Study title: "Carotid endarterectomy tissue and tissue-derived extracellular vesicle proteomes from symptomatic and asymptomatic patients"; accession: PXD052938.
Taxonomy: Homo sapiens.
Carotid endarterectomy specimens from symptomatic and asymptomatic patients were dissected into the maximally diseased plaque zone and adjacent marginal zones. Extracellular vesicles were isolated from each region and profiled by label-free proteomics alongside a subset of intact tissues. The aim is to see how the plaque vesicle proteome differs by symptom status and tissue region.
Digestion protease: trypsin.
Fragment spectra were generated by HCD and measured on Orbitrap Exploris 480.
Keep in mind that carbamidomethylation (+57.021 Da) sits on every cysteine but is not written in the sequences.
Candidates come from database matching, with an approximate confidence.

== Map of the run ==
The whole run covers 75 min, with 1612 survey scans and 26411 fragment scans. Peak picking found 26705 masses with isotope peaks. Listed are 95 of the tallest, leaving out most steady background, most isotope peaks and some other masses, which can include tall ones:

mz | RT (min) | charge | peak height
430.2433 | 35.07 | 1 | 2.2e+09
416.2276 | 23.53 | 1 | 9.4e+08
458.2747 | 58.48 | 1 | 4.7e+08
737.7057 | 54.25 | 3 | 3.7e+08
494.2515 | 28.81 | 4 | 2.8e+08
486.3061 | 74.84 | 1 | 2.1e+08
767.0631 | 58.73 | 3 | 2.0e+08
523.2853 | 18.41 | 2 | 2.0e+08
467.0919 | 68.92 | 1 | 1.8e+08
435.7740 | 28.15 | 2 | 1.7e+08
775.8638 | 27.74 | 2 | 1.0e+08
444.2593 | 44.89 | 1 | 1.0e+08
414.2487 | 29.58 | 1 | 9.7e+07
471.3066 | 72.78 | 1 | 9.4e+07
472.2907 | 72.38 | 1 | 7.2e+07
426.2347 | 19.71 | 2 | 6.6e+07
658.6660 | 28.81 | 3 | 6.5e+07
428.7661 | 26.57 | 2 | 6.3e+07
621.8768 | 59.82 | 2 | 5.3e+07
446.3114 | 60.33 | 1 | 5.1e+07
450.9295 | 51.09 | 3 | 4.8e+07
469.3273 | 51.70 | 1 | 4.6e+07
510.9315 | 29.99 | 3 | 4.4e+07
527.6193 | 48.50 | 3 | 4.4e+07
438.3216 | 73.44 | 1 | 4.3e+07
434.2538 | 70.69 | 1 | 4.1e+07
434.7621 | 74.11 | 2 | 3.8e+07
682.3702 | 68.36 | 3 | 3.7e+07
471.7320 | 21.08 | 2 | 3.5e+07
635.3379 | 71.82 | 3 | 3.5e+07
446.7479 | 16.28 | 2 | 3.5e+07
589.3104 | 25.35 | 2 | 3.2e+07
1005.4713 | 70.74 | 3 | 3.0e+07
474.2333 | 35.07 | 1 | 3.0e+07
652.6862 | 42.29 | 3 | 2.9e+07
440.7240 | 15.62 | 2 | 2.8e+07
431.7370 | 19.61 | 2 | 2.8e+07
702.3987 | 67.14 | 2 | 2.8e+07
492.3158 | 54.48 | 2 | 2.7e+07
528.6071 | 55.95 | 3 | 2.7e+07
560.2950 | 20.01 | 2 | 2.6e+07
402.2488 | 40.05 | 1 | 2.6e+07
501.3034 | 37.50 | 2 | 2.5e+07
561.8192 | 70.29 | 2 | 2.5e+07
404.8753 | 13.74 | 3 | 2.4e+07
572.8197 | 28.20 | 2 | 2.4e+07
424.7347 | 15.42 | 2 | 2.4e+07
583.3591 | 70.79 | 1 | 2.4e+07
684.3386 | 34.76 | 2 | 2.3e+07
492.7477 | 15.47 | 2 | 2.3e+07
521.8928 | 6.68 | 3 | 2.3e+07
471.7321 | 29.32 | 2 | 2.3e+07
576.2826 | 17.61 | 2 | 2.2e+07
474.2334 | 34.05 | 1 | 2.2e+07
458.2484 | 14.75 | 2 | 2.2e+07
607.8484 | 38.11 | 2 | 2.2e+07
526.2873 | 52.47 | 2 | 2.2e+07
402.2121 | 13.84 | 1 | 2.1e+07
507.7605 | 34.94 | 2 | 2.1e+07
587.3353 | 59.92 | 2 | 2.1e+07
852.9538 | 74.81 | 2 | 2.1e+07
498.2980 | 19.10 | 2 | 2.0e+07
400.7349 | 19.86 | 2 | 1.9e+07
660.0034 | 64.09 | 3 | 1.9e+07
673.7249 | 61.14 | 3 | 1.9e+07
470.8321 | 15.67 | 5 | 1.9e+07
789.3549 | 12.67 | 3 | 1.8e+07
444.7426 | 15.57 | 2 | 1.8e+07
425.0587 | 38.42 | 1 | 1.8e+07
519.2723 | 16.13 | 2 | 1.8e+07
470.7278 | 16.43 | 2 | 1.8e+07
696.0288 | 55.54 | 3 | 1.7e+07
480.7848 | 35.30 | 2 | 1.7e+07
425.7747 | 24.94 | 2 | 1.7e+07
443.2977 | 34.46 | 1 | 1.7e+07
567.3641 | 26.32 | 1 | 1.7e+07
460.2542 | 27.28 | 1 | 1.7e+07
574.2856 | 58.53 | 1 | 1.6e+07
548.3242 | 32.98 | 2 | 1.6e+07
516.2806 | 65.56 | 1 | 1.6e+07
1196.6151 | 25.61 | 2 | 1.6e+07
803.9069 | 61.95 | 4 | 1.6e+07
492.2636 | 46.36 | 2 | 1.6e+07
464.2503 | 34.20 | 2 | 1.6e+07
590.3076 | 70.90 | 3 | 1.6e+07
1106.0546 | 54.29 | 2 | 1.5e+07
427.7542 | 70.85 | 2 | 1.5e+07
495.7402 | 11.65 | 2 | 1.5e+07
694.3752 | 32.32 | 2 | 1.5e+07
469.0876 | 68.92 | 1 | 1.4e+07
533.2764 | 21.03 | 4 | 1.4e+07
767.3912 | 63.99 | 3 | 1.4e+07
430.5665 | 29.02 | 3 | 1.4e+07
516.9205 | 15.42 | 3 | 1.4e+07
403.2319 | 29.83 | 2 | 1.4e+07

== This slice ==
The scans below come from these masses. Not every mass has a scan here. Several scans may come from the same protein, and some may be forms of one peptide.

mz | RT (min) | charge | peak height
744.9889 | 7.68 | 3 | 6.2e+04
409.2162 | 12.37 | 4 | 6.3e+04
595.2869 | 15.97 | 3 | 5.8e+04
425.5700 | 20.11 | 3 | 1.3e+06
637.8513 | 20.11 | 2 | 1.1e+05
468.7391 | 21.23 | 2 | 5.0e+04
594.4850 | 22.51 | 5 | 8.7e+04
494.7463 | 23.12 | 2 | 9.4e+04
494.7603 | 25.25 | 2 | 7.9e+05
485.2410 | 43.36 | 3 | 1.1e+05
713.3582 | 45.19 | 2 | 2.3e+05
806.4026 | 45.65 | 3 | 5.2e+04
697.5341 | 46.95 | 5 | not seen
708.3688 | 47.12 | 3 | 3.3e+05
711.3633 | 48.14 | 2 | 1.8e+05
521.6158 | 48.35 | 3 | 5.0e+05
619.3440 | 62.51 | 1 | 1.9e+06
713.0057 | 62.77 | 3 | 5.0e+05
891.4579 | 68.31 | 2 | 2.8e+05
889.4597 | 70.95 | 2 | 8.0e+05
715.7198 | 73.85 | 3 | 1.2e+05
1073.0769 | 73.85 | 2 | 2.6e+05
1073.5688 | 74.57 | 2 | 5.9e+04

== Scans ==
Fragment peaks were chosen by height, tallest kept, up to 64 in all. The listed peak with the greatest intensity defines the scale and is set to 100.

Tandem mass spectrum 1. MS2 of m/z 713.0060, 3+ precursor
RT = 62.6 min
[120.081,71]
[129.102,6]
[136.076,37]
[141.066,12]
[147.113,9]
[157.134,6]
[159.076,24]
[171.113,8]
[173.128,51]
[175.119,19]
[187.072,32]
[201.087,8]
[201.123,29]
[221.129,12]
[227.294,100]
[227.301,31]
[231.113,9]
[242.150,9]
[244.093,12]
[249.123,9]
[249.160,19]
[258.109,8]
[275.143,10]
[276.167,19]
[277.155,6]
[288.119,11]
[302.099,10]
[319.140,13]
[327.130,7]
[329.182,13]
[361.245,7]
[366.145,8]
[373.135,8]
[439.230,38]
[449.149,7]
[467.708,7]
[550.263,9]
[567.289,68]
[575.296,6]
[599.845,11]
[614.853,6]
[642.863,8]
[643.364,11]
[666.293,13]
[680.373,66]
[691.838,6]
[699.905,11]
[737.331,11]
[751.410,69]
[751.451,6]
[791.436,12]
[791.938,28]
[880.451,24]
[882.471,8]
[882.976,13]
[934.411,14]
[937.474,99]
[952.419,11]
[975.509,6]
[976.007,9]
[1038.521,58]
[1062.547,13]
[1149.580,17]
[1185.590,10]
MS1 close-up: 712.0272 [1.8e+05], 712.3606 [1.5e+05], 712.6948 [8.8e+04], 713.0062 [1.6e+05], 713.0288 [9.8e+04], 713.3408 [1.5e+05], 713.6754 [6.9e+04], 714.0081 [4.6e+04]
Proposed sequence: SLQW[Trp->Kynurenin]M[Oxidation]AGGTFTGEALQYTR
Conf.: 90%
Not ruled out: none close
Source protein: Collagen alpha-1(VI) chain (COL6A1, P12109)
Peak identities:
- 175.119: y1
- 276.167: y2
- 439.230: y3
- 567.289: y4
- 680.373: y5
- 751.410: y6
- 880.451: y7
- 937.474: y8
- 1038.521: y9
- 1185.590: y10
- 201.123: b2
- 329.182: b3
- 666.293: b5
- 737.331: b6
- 952.419: b9
- 550.263: y4-NH3
- 275.143: y4-H2O^2
- 691.838: y13-H2O^2
- 934.411: b9-H2O
- 173.128: a2
- 141.066: int GT-H2O
- 159.076: int GT
- 187.072: int GE
- 201.087: int EA
- 221.129: int TF-CO
- 231.113: int TF-H2O
- 242.150: int LQ
- 249.123: int TF
- 258.109: int GEA
- 288.119: int TGE
- 319.140: int QW[Trp->Kynurenin]
- 120.081: imm(F)
- 136.076: imm(Y)

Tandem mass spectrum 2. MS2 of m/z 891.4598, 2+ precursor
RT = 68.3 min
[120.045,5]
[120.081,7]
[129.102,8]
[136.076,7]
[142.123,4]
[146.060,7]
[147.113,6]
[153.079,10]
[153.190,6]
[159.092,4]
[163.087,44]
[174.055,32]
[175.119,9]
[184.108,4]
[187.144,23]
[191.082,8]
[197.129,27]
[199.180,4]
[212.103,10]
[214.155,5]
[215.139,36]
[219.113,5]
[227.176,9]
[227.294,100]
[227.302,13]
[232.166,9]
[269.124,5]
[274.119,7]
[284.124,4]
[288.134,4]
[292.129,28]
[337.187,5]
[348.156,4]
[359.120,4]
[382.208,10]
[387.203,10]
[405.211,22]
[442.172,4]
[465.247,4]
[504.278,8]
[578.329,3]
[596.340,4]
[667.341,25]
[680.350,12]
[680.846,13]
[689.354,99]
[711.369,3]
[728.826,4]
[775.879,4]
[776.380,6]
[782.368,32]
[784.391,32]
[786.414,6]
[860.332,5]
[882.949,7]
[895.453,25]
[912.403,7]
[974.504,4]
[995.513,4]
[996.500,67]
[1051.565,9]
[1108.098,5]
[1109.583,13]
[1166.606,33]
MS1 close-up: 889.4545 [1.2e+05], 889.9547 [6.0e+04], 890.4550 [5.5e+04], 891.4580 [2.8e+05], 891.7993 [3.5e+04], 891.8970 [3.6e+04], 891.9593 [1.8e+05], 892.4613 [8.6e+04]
Proposed sequence: ITW[Trp->Kynurenin]PNGLTLDYVTER
Conf.: 90%
Not ruled out: none close
Source protein: Prolow-density lipoprotein receptor-related protein 1 (LRP1, Q07954)
Peak identities:
- 175.119: y1
- 504.278: y4
- 667.341: y5
- 782.368: y6
- 895.453: y7
- 996.500: y8
- 1109.583: y9
- 1166.606: y10
- 689.354: y12^2
- 784.391: y13^2
- 215.139: b2
- 405.211: b3
- 786.414: b7
- 680.350: y12-H2O^2
- 680.846: y12-NH3^2
- 775.879: y13-NH3^2
- 197.129: b2-H2O
- 387.203: b3-H2O
- 187.144: a2
- 882.949: precursor-NH3^2
- 184.108: int PN-CO
- 212.103: int PN
- 269.124: int PNG
- 274.119: int TW[Trp->Kynurenin]-H2O
- 288.134: int W[Trp->Kynurenin]P
- 292.129: int TW[Trp->Kynurenin]
- 382.208: int PNGL
- 596.340: int PNGLTL
- 136.076: imm(Y)
- 159.092: imm(W)
- 776.380: y13-NH3^2 iso1

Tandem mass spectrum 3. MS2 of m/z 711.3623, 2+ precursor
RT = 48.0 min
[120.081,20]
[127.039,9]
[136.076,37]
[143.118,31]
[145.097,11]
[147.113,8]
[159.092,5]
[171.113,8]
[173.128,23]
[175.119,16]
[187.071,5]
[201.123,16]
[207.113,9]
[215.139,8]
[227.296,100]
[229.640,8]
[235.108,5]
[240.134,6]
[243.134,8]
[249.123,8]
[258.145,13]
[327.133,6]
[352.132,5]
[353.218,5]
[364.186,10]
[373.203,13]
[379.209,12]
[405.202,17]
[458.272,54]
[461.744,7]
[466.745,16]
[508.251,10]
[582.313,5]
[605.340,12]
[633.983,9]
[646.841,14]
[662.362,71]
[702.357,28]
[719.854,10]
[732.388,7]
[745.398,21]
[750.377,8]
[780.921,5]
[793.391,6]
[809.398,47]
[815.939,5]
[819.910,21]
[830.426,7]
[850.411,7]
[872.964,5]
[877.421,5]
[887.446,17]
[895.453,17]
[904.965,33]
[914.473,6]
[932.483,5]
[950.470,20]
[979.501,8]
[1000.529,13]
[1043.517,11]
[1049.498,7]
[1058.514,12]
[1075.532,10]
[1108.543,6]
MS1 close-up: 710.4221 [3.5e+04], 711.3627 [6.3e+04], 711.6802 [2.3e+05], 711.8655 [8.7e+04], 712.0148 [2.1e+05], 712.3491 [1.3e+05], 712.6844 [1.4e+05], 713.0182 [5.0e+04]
Proposed sequence: ETVWRLEEFGR
Conf.: 90%
Not ruled out: none close
Source protein: HLA class II histocompatibility antigen, DR alpha chain (HLA-DRA, P01903)
Peak identities:
- 175.119: y1
- 379.209: y3
- 508.251: y4
- 750.377: y6
- 646.841: y10^2
- 914.473: b7
- 1043.517: b8
- 1075.532: y8-NH3
- 702.357: precursor-H2O^2
- 120.081: imm(F)
- 159.092: imm(W)

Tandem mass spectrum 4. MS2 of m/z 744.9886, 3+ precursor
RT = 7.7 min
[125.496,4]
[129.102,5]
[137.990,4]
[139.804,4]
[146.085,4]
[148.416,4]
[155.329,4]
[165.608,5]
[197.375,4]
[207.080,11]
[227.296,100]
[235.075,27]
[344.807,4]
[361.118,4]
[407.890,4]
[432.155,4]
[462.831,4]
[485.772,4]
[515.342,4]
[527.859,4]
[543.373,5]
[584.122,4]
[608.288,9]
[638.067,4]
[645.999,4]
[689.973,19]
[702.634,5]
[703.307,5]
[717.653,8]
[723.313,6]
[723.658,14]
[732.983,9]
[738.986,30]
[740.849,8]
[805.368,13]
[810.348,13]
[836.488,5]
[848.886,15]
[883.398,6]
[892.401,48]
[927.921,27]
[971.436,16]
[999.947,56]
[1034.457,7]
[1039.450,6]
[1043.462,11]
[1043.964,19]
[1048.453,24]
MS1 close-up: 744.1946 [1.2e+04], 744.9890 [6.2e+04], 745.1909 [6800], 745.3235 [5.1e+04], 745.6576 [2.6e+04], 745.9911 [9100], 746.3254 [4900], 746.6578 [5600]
Proposed sequence: M[Oxidation]SGSASSENREGTLSDSTGSEK
Conf.: 99%
Not ruled out: none close
Source protein: Trans-Golgi network integral membrane protein 2 (TGOLN2, O43493)
Peak identities:
- 608.288: y6
- 723.313: y7
- 810.348: y8
- 740.849: y14^2
- 805.368: y15^2
- 848.886: y16^2
- 892.401: y17^2
- 927.921: y18^2
- 971.436: y19^2
- 999.947: y20^2
- 1043.462: y21^2
- 235.075: b2
- 129.102: y1-H2O
- 883.398: y17-H2O^2
- 1034.457: y21-H2O^2
- 361.118: b4-H2O
- 432.155: b5-H2O
- 703.307: b14-H2O^2
- 207.080: a2
- 723.658: precursor-CH4SO^3
- 738.986: precursor-H2O^3
- 1043.964: y21^2 iso1

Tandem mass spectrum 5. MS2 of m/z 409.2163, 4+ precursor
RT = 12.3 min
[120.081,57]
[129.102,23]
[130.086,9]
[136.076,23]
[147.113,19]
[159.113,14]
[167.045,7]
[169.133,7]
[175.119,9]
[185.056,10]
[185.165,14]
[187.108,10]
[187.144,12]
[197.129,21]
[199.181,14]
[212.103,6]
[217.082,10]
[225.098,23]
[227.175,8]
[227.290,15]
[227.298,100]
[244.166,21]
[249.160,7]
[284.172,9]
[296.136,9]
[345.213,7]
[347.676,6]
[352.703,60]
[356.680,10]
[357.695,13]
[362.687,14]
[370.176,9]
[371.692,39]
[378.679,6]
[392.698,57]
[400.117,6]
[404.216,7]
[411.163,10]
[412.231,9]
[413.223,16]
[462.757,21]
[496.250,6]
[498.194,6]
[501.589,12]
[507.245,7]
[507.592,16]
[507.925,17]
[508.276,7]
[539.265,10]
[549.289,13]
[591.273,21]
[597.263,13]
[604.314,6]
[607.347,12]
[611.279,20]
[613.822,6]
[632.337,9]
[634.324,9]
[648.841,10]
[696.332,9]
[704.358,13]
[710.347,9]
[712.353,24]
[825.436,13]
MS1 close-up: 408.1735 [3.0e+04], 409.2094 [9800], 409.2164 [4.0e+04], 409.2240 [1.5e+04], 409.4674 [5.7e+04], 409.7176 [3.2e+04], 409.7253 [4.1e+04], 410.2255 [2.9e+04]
Proposed sequence: LSHASDVVLYHQHK
Conf.: 99%
Not ruled out: none close
Source protein: Prolow-density lipoprotein receptor-related protein 1 (LRP1, Q07954)
Peak identities:
- 147.113: y1
- 284.172: y2
- 412.231: y3
- 549.289: y4
- 712.353: y5
- 356.680: y5^2
- 825.436: y6
- 413.223: y6^2
- 462.757: y7^2
- 648.841: y11^2
- 507.592: y13^3
- 496.250: b5
- 611.279: b6
- 710.347: b7
- 129.102: y1-H2O
- 130.086: y1-NH3
- 604.314: y10-H2O^2
- 296.136: int SHA
- 411.163: int HASD
- 136.076: imm(Y)
- 507.925: y13^3 iso1

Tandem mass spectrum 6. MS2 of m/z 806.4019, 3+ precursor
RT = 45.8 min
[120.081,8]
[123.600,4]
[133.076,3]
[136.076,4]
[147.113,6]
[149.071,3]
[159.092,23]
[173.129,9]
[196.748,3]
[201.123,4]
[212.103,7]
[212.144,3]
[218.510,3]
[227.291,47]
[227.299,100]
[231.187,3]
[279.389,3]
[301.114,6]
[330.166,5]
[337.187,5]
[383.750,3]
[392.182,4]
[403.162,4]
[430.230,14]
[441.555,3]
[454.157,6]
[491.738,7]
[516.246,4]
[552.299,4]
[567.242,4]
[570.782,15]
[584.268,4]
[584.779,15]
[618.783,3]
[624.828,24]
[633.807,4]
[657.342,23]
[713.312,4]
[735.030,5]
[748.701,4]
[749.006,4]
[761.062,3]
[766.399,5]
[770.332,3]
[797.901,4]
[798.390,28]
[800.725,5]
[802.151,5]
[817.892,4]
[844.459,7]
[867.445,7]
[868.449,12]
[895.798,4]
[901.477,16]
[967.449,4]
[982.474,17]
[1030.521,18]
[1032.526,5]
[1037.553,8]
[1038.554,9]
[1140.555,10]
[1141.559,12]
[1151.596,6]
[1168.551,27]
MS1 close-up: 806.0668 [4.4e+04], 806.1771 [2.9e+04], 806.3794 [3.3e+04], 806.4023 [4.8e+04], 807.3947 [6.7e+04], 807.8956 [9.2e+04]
Proposed sequence: TVHRETGSGGWPNGLTVDYLEK picked at isotope +1
Conf.: 90%
Not ruled out: none close
Source protein: Prolow-density lipoprotein receptor-related protein 1 (LRP1, Q07954)
Peak identities:
- 147.113: y1
- 552.299: y4
- 766.399: y6
- 867.445: y7
- 1037.553: y9
- 1151.596: y10
- 624.828: y11^2
- 201.123: b2
- 982.474: b10
- 491.738: b10^2
- 1168.551: b11
- 584.779: b11^2
- 173.129: a2
- 1140.555: a11
- 392.182: int DYL
- 136.076: imm(Y)
- 159.092: imm(W)
- 868.449: y7 iso1
- 1038.554: y9 iso1
- 1141.559: a11 iso1

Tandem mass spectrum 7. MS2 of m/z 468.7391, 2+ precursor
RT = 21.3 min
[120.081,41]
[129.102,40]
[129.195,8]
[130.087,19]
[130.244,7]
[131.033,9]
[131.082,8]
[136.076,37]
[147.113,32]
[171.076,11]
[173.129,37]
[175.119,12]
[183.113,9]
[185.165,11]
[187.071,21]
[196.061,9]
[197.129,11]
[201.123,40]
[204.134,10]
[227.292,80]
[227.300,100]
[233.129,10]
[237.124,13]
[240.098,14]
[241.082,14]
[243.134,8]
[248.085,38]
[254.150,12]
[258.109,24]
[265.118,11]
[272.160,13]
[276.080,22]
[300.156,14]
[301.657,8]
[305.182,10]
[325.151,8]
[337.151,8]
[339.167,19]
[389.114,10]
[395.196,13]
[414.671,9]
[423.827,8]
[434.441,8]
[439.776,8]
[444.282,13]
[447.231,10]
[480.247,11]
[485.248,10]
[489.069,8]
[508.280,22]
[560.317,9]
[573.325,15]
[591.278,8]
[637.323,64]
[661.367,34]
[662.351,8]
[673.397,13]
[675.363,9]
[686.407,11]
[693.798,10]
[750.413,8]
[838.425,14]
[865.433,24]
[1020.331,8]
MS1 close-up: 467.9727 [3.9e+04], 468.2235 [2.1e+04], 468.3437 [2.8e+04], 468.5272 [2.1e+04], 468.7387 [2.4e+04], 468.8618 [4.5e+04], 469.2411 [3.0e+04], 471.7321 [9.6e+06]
Proposed sequence: AN[Deamidated]LEIM[Oxidation]TK
Conf.: 99%
Not ruled out: none close
Source protein: HLA class II histocompatibility antigen, DR alpha chain (HLA-DRA, P01903)
Peak identities:
- 147.113: y1
- 395.196: y3
- 508.280: y4
- 637.323: y5
- 750.413: y6
- 865.433: y7
- 187.071: b2
- 300.156: b3
- 129.102: y1-H2O
- 130.087: y1-NH3
- 444.282: y4-CH4SO
- 573.325: y5-CH4SO
- 686.407: y6-CH4SO
- 272.160: a3

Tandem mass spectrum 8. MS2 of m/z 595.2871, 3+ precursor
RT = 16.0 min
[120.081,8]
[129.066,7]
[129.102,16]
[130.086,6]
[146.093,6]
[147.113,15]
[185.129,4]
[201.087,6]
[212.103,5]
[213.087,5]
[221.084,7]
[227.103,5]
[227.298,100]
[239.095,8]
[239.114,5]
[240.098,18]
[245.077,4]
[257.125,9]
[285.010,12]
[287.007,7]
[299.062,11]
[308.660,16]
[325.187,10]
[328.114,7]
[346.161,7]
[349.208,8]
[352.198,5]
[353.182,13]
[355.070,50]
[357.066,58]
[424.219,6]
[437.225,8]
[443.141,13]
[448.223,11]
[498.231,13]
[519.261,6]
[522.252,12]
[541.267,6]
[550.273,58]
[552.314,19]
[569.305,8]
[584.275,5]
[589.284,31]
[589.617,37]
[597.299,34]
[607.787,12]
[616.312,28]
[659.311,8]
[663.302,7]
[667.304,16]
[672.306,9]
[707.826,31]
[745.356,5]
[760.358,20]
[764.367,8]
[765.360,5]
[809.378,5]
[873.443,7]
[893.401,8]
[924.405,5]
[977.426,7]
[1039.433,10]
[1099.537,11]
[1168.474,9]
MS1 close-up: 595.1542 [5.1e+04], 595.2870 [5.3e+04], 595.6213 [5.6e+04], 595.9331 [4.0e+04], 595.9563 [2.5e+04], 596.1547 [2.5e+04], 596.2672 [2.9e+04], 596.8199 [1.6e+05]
Proposed sequence: QQIAEDPELTHSSSNK
Conf.: 99%
Not ruled out: none close
Source protein: Ras-related protein Rab-23 (RAB23, Q9ULC3)
Peak identities:
- 147.113: y1
- 522.252: y5
- 659.311: y6
- 760.358: y7
- 873.443: y8
- 437.225: y8^2
- 1099.537: y10
- 550.273: y10^2
- 607.787: y11^2
- 672.306: y12^2
- 707.826: y13^2
- 764.367: y14^2
- 257.125: b2
- 129.102: y1-H2O
- 130.086: y1-NH3
- 541.267: y10-H2O^2
- 663.302: y12-H2O^2
- 239.114: b2-H2O
- 240.098: b2-NH3
- 352.198: b3-H2O
- 353.182: b3-NH3
- 424.219: b4-NH3
- 667.304: b6-H2O
- 893.401: b8-H2O
- 589.284: precursor-H2O^3
- 589.617: precursor-NH3^3
- 185.129: int IA
- 201.087: int AE
- 213.087: int DP
- 227.103: int PE
- 245.077: int ED

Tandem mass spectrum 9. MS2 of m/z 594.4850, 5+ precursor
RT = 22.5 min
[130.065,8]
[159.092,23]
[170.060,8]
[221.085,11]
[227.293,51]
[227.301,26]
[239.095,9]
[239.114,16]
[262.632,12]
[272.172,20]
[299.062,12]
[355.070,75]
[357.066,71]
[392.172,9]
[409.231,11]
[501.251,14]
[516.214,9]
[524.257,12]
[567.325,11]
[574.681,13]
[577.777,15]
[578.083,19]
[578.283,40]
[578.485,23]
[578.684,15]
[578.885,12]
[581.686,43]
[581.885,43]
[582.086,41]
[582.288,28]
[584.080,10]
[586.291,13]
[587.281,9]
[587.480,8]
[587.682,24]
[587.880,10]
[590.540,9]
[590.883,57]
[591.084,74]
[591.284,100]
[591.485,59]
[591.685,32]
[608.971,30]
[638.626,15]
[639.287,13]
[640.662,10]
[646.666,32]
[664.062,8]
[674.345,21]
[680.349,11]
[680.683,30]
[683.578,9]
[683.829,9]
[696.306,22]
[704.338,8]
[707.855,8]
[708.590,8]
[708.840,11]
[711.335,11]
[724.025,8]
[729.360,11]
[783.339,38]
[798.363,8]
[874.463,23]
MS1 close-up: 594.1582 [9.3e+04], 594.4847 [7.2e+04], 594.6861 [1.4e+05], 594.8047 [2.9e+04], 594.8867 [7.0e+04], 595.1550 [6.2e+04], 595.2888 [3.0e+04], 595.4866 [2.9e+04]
Proposed sequence: HTVDQTRPGAFERETVITM[Oxidation]SGDDHPR
Conf.: 90%
Not ruled out: none close
Source protein: Prolow-density lipoprotein receptor-related protein 1 (LRP1, Q07954)
Peak identities:
- 272.172: y2
- 409.231: y3
- 524.257: y4
- 262.632: y4^2
- 639.287: y5
- 696.306: y6
- 783.339: y7
- 392.172: y7^2
- 516.214: y9^2
- 239.114: b2
- 608.971: b16^3
- 646.666: b17^3
- 680.349: b18^3
- 729.360: b19^3
- 581.686: precursor-CH4SO^5
- 590.883: precursor-H2O^5
- 591.084: precursor-NH3^5
- 581.885: precursor-CH4SO^5 iso1
- 582.086: precursor-CH4SO^5 iso2
- 582.288: precursor-CH4SO^5 iso3
- 591.284: precursor-NH3^5 iso1
- 591.485: precursor-NH3^5 iso2
- 591.685: precursor-NH3^5 iso3

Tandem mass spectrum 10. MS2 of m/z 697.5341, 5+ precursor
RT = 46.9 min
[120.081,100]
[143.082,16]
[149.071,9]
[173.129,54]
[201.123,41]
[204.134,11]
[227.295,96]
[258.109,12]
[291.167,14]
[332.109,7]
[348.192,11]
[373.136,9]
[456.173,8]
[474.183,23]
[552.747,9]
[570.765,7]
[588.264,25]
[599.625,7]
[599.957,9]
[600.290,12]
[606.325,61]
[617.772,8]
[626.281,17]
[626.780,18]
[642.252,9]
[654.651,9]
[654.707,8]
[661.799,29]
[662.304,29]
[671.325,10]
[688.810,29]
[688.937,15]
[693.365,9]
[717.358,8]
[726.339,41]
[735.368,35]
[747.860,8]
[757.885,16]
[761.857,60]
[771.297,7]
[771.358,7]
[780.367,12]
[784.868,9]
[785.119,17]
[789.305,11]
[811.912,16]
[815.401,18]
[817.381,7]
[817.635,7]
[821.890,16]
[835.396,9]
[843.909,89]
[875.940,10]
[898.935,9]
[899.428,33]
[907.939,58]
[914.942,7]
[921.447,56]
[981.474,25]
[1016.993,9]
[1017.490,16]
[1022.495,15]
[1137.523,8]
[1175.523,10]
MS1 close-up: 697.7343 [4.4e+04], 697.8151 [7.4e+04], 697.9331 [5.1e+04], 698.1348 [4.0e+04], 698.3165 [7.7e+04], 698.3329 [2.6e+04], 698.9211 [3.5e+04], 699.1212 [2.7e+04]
Proposed sequence: SLFPGHPHSAYEQAFQGDESVRIDAM[Oxidation]DVHVK
Conf.: 90%
Not ruled out: none close
Source protein: Prolow-density lipoprotein receptor-related protein 1 (LRP1, Q07954)
Peak identities:
- 815.401: y7
- 693.365: y12^2
- 757.885: y13^2
- 843.909: y15^2
- 907.939: y16^2
- 981.474: y17^2
- 654.651: y17^3
- 1016.993: y18^2
- 201.123: b2
- 348.192: b3
- 662.304: b12^2
- 726.339: b13^2
- 761.857: b14^2
- 835.396: b15^2
- 899.428: b16^2
- 811.912: y15-CH4SO^2
- 875.940: y16-CH4SO^2
- 898.935: y16-H2O^2
- 173.129: a2
- 332.109: int DES
- 120.081: imm(F)
- 1017.490: y18^2 iso1
Further peaks fit a co-eluting peptide: AADDTWEPFASGK, charge 2, m/z 697.82; its peaks: b2 143.082, y2 204.134, b3 258.109, y3 291.167, b4 373.136, b5 474.183, y6 606.325, y7 735.368, b7 789.305, y8 921.447, y9 1022.495, y10 1137.523

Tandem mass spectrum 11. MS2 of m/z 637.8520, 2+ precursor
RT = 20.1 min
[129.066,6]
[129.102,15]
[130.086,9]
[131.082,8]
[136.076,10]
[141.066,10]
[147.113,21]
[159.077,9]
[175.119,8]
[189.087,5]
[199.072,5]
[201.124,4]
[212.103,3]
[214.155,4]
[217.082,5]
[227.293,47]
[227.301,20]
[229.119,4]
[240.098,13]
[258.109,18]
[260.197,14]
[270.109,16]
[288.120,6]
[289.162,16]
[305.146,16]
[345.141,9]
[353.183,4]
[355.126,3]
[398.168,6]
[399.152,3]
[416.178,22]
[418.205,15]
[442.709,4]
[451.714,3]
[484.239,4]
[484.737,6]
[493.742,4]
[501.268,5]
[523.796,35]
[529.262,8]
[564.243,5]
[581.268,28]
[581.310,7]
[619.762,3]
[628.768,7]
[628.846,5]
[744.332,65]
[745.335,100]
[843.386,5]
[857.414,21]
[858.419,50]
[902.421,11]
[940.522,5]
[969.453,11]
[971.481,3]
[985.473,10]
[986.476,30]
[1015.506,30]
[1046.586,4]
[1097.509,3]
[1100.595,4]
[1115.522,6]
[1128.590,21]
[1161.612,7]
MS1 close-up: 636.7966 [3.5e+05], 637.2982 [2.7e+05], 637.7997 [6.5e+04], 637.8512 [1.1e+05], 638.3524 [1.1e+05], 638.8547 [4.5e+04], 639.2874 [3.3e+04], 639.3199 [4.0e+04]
Proposed sequence: IDGTERETILK
Conf.: 99%
Not ruled out: none close
Source protein: Prolow-density lipoprotein receptor-related protein 1 (LRP1, Q07954) (or a close relative)
Peak identities:
- 147.113: y1
- 260.197: y2
- 1046.586: y9
- 523.796: y9^2
- 1161.612: y10
- 581.310: y10^2
- 229.119: b2
- 902.421: b8
- 451.714: b8^2
- 1015.506: b9
- 1128.590: b10
- 129.102: y1-H2O
- 130.086: y1-NH3
- 442.709: b8-H2O^2
- 201.124: a2
- 1100.595: a10
- 628.846: precursor-H2O^2
Further peaks fit a co-eluting peptide: ASEQIYYENR, charge 2, m/z 636.80; its peaks: b2 159.077, y1 175.119, b3 288.120, y2 289.162, b4 416.178, y3 418.205, b5 529.262, y4 581.268, y5 744.332, y6 857.414, y7 985.473

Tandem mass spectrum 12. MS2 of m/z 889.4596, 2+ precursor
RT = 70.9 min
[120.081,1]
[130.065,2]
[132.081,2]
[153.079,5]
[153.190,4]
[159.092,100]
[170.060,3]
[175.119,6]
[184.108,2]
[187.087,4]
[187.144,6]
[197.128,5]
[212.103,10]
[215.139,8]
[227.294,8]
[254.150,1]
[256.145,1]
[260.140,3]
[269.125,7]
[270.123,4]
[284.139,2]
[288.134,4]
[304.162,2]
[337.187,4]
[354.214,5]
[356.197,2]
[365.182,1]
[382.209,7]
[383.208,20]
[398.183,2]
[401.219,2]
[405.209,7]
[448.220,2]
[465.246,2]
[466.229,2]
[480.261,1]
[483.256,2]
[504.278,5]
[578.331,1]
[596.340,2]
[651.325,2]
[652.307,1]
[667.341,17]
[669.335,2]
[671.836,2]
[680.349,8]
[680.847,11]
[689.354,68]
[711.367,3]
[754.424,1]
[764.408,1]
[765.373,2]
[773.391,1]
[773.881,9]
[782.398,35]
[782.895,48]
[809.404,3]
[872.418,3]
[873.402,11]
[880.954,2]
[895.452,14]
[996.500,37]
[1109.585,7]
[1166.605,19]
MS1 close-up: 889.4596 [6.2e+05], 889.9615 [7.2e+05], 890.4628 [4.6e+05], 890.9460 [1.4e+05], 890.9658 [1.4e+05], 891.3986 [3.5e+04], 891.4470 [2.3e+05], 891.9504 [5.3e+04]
Against scan 2, this peptide measures about 4.00 Da lighter. The peaks in common include that scan's y1, y4, y5, y7, y8, y9, y10 and y12^2. Moved by the same mass, divided by the ion's charge: scan 2's b3 to 401.219, y13^2 to 782.398.
Proposed sequence: ITWPNGLTLDYVTER
Conf.: 99%
Not ruled out: none close
Source protein: Prolow-density lipoprotein receptor-related protein 1 (LRP1, Q07954)
Peak identities:
- 175.119: y1
- 304.162: y2
- 405.209: y3
- 504.278: y4
- 667.341: y5
- 895.452: y7
- 996.500: y8
- 1109.585: y9
- 1166.605: y10
- 689.354: y12^2
- 782.398: y13^2
- 215.139: b2
- 401.219: b3
- 669.335: b6
- 680.349: y12-H2O^2
- 680.847: y12-NH3^2
- 773.391: y13-H2O^2
- 773.881: y13-NH3^2
- 197.128: b2-H2O
- 383.208: b3-H2O
- 480.261: b4-H2O
- 651.325: b6-H2O
- 652.307: b6-NH3
- 764.408: b7-H2O
- 187.144: a2
- 880.954: precursor-NH3^2
- 184.108: int PN-CO
- 212.103: int PN
- 256.145: int WP-CO
- 260.140: int TW-CO
- 269.125: int PNG
- 270.123: int TW-H2O
- 284.139: int WP
- 288.134: int TW
- 382.209: int PNGL
- 398.183: int WPN
- 483.256: int PNGLT
- 596.340: int PNGLTL
- 159.092: imm(W)
- 782.895: y13^2 iso1

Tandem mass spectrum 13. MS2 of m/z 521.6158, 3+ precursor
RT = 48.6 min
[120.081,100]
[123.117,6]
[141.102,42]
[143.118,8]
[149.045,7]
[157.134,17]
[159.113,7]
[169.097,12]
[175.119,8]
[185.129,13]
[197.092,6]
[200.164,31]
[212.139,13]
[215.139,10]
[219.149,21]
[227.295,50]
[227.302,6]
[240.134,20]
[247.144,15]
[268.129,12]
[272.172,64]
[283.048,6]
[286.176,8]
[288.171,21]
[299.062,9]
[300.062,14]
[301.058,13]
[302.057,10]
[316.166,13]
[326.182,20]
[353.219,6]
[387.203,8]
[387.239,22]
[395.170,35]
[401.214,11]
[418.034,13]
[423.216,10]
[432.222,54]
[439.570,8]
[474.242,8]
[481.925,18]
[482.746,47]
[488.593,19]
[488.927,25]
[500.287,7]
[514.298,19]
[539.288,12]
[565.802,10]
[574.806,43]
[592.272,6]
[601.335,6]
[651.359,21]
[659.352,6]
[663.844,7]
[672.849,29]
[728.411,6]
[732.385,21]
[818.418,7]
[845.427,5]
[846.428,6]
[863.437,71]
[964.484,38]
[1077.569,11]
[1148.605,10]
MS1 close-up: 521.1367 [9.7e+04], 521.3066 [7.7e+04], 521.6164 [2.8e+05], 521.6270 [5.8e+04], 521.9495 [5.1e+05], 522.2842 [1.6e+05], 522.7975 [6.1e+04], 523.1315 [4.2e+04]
Proposed sequence: VFS[Dehydrated]VAITPDHLEPR
Conf.: 85%
Not ruled out: none close
Source protein: Collagen alpha-1(VI) chain (COL6A1, P12109)
Peak identities:
- 175.119: y1
- 272.172: y2
- 401.214: y3
- 514.298: y4
- 651.359: y5
- 326.182: y5^2
- 863.437: y7
- 432.222: y7^2
- 964.484: y8
- 482.746: y8^2
- 1077.569: y9
- 539.288: y9^2
- 1148.605: y10
- 574.806: y10^2
- 439.570: y12^3
- 732.385: y13^2
- 488.593: y13^3
- 247.144: b2
- 316.166: b3
- 845.427: y7-H2O
- 423.216: y7-H2O^2
- 565.802: y10-H2O^2
- 219.149: a2
- 288.171: a3
- 141.102: int S[Dehydrated]V-CO
- 157.134: int AI-CO
- 169.097: int S[Dehydrated]V
- 185.129: int AI
- 215.139: int IT
- 240.134: int S[Dehydrated]VA
- 286.176: int AIT
- 353.219: int S[Dehydrated]VAI
- 387.203: int FS[Dehydrated]VA
- 592.272: int PDHLE
- 120.081: imm(F)
- 488.927: y13^3 iso1
- 846.428: y7-H2O iso1

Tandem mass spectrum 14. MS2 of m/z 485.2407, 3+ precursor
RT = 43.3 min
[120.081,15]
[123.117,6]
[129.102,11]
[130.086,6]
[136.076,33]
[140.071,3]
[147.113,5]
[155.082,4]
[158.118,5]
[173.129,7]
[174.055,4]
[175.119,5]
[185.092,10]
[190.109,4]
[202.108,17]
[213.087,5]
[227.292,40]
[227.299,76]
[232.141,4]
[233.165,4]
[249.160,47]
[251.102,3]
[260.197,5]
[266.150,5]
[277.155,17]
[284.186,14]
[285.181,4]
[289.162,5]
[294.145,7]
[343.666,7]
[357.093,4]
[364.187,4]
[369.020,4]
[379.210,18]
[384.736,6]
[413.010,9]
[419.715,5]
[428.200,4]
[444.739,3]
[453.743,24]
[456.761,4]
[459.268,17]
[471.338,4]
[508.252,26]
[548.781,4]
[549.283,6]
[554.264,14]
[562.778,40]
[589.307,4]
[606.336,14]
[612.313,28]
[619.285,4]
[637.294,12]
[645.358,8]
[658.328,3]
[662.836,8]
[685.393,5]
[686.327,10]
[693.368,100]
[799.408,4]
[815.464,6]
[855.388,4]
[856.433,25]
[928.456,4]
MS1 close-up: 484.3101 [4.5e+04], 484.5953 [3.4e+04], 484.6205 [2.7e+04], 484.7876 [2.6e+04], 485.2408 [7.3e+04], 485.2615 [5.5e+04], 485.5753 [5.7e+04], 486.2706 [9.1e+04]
Relative to scan 3, the neutral mass is about 31.99 Da heavier. The peaks in common include that scan's y1, y3 and y4. Shifted by that mass, divided by the ion's charge: scan 3's y10^2 to 662.836.
Proposed sequence: ETVW[Dioxidation]RLEEFGR
Conf.: 90%
Not ruled out: none close
Source protein: HLA class II histocompatibility antigen, DR alpha chain (HLA-DRA, P01903)
Peak identities:
- 175.119: y1
- 232.141: y2
- 379.210: y3
- 190.109: y3^2
- 508.252: y4
- 637.294: y5
- 453.743: y7^2
- 562.778: y8^2
- 612.313: y9^2
- 662.836: y10^2
- 619.285: y5-H2O
- 444.739: y7-H2O^2
- 554.264: y8-NH3^2
- 213.087: b2-H2O
- 686.327: b5-H2O
- 343.666: b5-H2O^2
- 799.408: b6-H2O
- 928.456: b7-H2O
- 120.081: imm(F)

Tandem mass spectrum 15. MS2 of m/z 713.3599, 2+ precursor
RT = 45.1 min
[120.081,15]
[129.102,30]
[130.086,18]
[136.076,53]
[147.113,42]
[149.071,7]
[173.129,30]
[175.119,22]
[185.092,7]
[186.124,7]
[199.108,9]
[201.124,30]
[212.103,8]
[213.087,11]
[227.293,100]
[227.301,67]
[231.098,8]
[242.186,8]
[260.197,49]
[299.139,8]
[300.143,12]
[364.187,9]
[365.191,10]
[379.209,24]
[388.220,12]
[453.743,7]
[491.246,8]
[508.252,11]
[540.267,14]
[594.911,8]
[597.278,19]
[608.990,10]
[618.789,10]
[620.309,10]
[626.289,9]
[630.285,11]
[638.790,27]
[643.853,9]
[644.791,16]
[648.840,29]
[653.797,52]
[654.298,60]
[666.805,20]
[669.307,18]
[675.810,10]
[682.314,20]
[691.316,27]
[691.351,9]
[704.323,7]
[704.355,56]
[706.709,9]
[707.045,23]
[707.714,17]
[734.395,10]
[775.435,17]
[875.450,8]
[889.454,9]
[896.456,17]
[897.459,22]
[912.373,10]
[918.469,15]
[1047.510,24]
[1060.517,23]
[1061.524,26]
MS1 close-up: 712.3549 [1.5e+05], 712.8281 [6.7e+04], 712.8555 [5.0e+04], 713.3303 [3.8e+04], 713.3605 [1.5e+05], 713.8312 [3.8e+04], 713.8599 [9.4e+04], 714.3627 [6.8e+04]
Relative to scan 3, this peptide measures about 4.00 Da heavier. Shared peaks include that scan's y1, y3 and y4. Moved by the same mass, divided by the ion's charge: scan 3's b7 to 918.469, b8 to 1047.510, y10^2 to 648.840.
Proposed sequence: ETVW[Trp->Kynurenin]RLEEFGR
Conf.: 90%
Not ruled out: none close
Source protein: HLA class II histocompatibility antigen, DR alpha chain (HLA-DRA, P01903)
Peak identities:
- 175.119: y1
- 379.209: y3
- 508.252: y4
- 453.743: y7^2
- 648.840: y10^2
- 231.098: b2
- 918.469: b7
- 1047.510: b8
- 889.454: y7-NH3
- 540.267: y8-NH3^2
- 213.087: b2-H2O
- 704.355: precursor-H2O^2
- 120.081: imm(F)

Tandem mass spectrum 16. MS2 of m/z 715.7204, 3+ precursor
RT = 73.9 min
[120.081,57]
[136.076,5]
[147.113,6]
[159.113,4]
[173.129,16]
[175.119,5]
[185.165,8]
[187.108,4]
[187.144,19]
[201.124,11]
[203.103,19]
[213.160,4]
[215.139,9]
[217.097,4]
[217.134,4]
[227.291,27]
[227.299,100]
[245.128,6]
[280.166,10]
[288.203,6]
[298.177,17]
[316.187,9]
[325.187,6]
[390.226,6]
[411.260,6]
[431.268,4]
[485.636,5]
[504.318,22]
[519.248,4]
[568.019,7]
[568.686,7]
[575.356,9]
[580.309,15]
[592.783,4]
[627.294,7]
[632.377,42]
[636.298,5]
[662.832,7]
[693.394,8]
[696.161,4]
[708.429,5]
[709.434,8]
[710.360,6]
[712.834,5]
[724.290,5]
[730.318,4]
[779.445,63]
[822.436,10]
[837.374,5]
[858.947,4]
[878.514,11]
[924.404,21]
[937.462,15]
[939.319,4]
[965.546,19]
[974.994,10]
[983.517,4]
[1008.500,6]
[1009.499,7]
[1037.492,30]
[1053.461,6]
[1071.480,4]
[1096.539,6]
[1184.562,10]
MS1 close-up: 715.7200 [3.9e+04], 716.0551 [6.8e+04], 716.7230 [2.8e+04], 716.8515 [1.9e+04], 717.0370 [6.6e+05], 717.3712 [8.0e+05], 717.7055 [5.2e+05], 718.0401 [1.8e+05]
Proposed sequence: TLTLPSLPLNSADEIYELR
Conf.: 99%
Not ruled out: none close
Source protein: CD109 antigen (CD109, Q6YHK3)
Peak identities:
- 175.119: y1
- 288.203: y2
- 580.309: y4
- 693.394: y5
- 822.436: y6
- 937.462: y7
- 1008.500: y8
- 710.360: y12^2
- 858.947: y15^2
- 215.139: b2
- 316.187: b3
- 298.177: b3-H2O
- 411.260: b4-H2O
- 708.429: b7-H2O
- 187.144: a2
- 136.076: imm(Y)
- 1009.499: y8 iso1

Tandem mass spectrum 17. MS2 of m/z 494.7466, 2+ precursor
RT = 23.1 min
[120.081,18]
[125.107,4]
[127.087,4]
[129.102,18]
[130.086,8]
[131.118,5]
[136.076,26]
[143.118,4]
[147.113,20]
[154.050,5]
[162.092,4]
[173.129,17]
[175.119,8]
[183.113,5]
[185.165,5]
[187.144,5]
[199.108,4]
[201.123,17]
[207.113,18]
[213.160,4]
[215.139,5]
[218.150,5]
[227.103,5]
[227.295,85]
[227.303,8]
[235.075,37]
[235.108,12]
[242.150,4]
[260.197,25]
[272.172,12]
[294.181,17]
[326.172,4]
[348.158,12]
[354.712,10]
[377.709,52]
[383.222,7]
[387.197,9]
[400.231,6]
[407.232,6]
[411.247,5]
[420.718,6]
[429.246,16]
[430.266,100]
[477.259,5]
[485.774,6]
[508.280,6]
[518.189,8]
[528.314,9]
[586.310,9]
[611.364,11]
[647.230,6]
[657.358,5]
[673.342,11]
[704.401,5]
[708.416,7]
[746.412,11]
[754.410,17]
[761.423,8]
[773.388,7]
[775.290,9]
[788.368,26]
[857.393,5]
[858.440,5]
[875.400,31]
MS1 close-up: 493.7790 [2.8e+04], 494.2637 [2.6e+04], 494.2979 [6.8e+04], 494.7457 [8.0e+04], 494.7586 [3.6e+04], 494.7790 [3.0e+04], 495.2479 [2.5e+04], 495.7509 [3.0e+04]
Proposed sequence: LSDSWQPR
Conf.: 99%
Not ruled out: none close
Source protein: CD109 antigen (CD109, Q6YHK3)
Peak identities:
- 175.119: y1
- 272.172: y2
- 400.231: y3
- 586.310: y4
- 673.342: y5
- 788.368: y6
- 875.400: y7
- 201.123: b2
- 857.393: y7-H2O
- 183.113: b2-H2O
- 173.129: a2

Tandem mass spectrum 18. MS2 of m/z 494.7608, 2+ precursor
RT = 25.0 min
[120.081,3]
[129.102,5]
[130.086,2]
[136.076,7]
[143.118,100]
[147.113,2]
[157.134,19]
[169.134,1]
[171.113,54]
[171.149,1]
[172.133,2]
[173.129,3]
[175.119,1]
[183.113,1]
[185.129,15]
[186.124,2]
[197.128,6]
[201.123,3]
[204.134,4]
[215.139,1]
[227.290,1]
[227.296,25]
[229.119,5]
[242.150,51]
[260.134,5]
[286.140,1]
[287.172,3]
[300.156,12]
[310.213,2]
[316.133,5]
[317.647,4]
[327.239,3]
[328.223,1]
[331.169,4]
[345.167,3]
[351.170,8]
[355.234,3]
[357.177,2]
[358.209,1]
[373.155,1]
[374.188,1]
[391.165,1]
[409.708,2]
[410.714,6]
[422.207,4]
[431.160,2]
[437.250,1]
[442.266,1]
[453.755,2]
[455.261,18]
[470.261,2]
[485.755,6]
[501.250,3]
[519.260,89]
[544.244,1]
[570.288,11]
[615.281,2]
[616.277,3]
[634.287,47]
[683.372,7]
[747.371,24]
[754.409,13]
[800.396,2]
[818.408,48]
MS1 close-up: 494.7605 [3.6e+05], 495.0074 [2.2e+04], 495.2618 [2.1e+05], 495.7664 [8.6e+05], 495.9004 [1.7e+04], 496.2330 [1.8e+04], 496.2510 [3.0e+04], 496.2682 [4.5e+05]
Proposed sequence: GIALDPAM[Oxidation]GK
Conf.: 99%
Not ruled out: none close
Source protein: Prolow-density lipoprotein receptor-related protein 1 (LRP1, Q07954)
Peak identities:
- 147.113: y1
- 204.134: y2
- 351.170: y3
- 422.207: y4
- 519.260: y5
- 260.134: y5^2
- 634.287: y6
- 317.647: y6^2
- 747.371: y7
- 374.188: y7^2
- 818.408: y8
- 409.708: y8^2
- 171.113: b2
- 242.150: b3
- 355.234: b4
- 470.261: b5
- 129.102: y1-H2O
- 130.086: y1-NH3
- 186.124: y2-H2O
- 287.172: y3-CH4SO
- 358.209: y4-CH4SO
- 455.261: y5-CH4SO
- 570.288: y6-CH4SO
- 616.277: y6-H2O
- 683.372: y7-CH4SO
- 754.409: y8-CH4SO
- 800.396: y8-H2O
- 143.118: a2
- 327.239: a4
- 442.266: a5
- 485.755: precursor-H2O^2
- 157.134: int IA-CO
- 185.129: int IA
- 201.123: int LD-CO
- 229.119: int LD
- 300.156: int ALD
- 316.133: int PAM[Oxidation]
- 373.155: int PAM[Oxidation]G
- 431.160: int DPAM[Oxidation]

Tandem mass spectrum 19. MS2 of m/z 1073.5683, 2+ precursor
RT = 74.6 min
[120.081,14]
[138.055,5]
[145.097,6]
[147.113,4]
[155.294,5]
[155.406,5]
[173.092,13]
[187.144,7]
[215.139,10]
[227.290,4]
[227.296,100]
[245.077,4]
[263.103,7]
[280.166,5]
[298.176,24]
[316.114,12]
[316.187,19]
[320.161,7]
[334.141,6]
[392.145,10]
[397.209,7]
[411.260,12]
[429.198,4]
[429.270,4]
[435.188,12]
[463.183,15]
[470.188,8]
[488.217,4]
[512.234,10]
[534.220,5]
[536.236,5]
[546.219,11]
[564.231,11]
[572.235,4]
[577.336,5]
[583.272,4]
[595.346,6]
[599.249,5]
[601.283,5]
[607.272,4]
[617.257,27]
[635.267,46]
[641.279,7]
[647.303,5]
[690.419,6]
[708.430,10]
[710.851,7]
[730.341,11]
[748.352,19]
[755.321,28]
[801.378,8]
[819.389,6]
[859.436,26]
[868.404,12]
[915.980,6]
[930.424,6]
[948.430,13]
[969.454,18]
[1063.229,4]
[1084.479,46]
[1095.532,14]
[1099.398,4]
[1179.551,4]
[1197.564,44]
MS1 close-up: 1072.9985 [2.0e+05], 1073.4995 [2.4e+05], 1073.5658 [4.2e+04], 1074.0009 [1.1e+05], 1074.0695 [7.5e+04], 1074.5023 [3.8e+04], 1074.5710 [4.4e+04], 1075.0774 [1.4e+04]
Relative to scan 16, this peptide measures about 0.98 Da heavier. Shared peaks include scan 16's b2 and b3. Moved by the same mass, divided by the ion's charge: that scan's y12^2 to 710.851, y15^2 to 859.436.
Proposed sequence: TLTLPSLPLN[Deamidated]SADEIYELR
Conf.: 80%
Not ruled out: none close
Source protein: CD109 antigen (CD109, Q6YHK3), if the peptide is right
Peak identities:
- 1095.532: y9
- 710.851: y12^2
- 859.436: y15^2
- 915.980: y16^2
- 215.139: b2
- 316.187: b3
- 429.270: b4
- 298.176: b3-H2O
- 411.260: b4-H2O
- 595.346: b6-H2O
- 708.430: b7-H2O
- 187.144: a2

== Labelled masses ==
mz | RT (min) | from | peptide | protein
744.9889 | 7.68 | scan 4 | M[Oxidation]SGSASSENREGTLSDSTGSEK | TGOLN2
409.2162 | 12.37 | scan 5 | LSHASDVVLYHQHK | LRP1
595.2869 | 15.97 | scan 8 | QQIAEDPELTHSSSNK | RAB23
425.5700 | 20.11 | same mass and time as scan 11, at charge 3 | IDGTERETILK | LRP1 (or a close relative)
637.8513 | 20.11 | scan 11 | IDGTERETILK | LRP1 (or a close relative)
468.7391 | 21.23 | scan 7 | AN[Deamidated]LEIM[Oxidation]TK | HLA-DRA
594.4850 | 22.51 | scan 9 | HTVDQTRPGAFERETVITM[Oxidation]SGDDHPR | LRP1
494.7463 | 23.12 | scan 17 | LSDSWQPR | CD109
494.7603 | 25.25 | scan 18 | GIALDPAM[Oxidation]GK | LRP1
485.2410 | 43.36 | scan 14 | ETVW[Dioxidation]RLEEFGR | HLA-DRA
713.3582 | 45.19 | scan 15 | ETVW[Trp->Kynurenin]RLEEFGR | HLA-DRA
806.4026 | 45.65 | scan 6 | TVHRETGSGGWPNGLTVDYLEK picked at isotope +1 | LRP1
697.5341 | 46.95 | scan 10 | SLFPGHPHSAYEQAFQGDESVRIDAM[Oxidation]DVHVK | LRP1
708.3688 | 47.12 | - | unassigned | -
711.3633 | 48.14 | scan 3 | ETVWRLEEFGR | HLA-DRA
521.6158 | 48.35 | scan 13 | VFS[Dehydrated]VAITPDHLEPR | COL6A1
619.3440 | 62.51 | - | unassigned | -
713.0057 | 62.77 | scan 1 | SLQW[Trp->Kynurenin]M[Oxidation]AGGTFTGEALQYTR | COL6A1
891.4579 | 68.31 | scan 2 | ITW[Trp->Kynurenin]PNGLTLDYVTER | LRP1
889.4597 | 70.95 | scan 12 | ITWPNGLTLDYVTER | LRP1
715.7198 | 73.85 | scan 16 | TLTLPSLPLNSADEIYELR | CD109
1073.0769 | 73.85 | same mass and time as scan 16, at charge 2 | TLTLPSLPLNSADEIYELR | CD109
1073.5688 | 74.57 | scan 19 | TLTLPSLPLN[Deamidated]SADEIYELR (uncertain) | CD109, if the peptide is right

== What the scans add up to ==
- Scans 1 and 13: 2 peptides of Collagen alpha-1(VI) chain (COL6A1, P12109). These scans cover residues 186-199 and 693-711 of its 1028 residues.
- Scans 2, 5, 6, 9, 10, 11, 12 and 18: 7 peptides of Prolow-density lipoprotein receptor-related protein 1 (LRP1, Q07954). These scans cover residues 327-336, 588-598, 1425-1446, 2310-2335, 3188-3202, 3880-3910 and 4130-4143 of its 4544 residues. 1 of the peptides could also come from a close relative.
- Scans 3, 7, 14 and 15: 2 peptides of HLA class II histocompatibility antigen, DR alpha chain (HLA-DRA, P01903). These scans cover residues 65-75 and 93-100 of its 254 residues.
- Scans 16 and 17: 2 peptides of CD109 antigen (CD109, Q6YHK3). These scans cover residues 87-105 and 1131-1138 of its 1445 residues. Scan 19 may belong here too.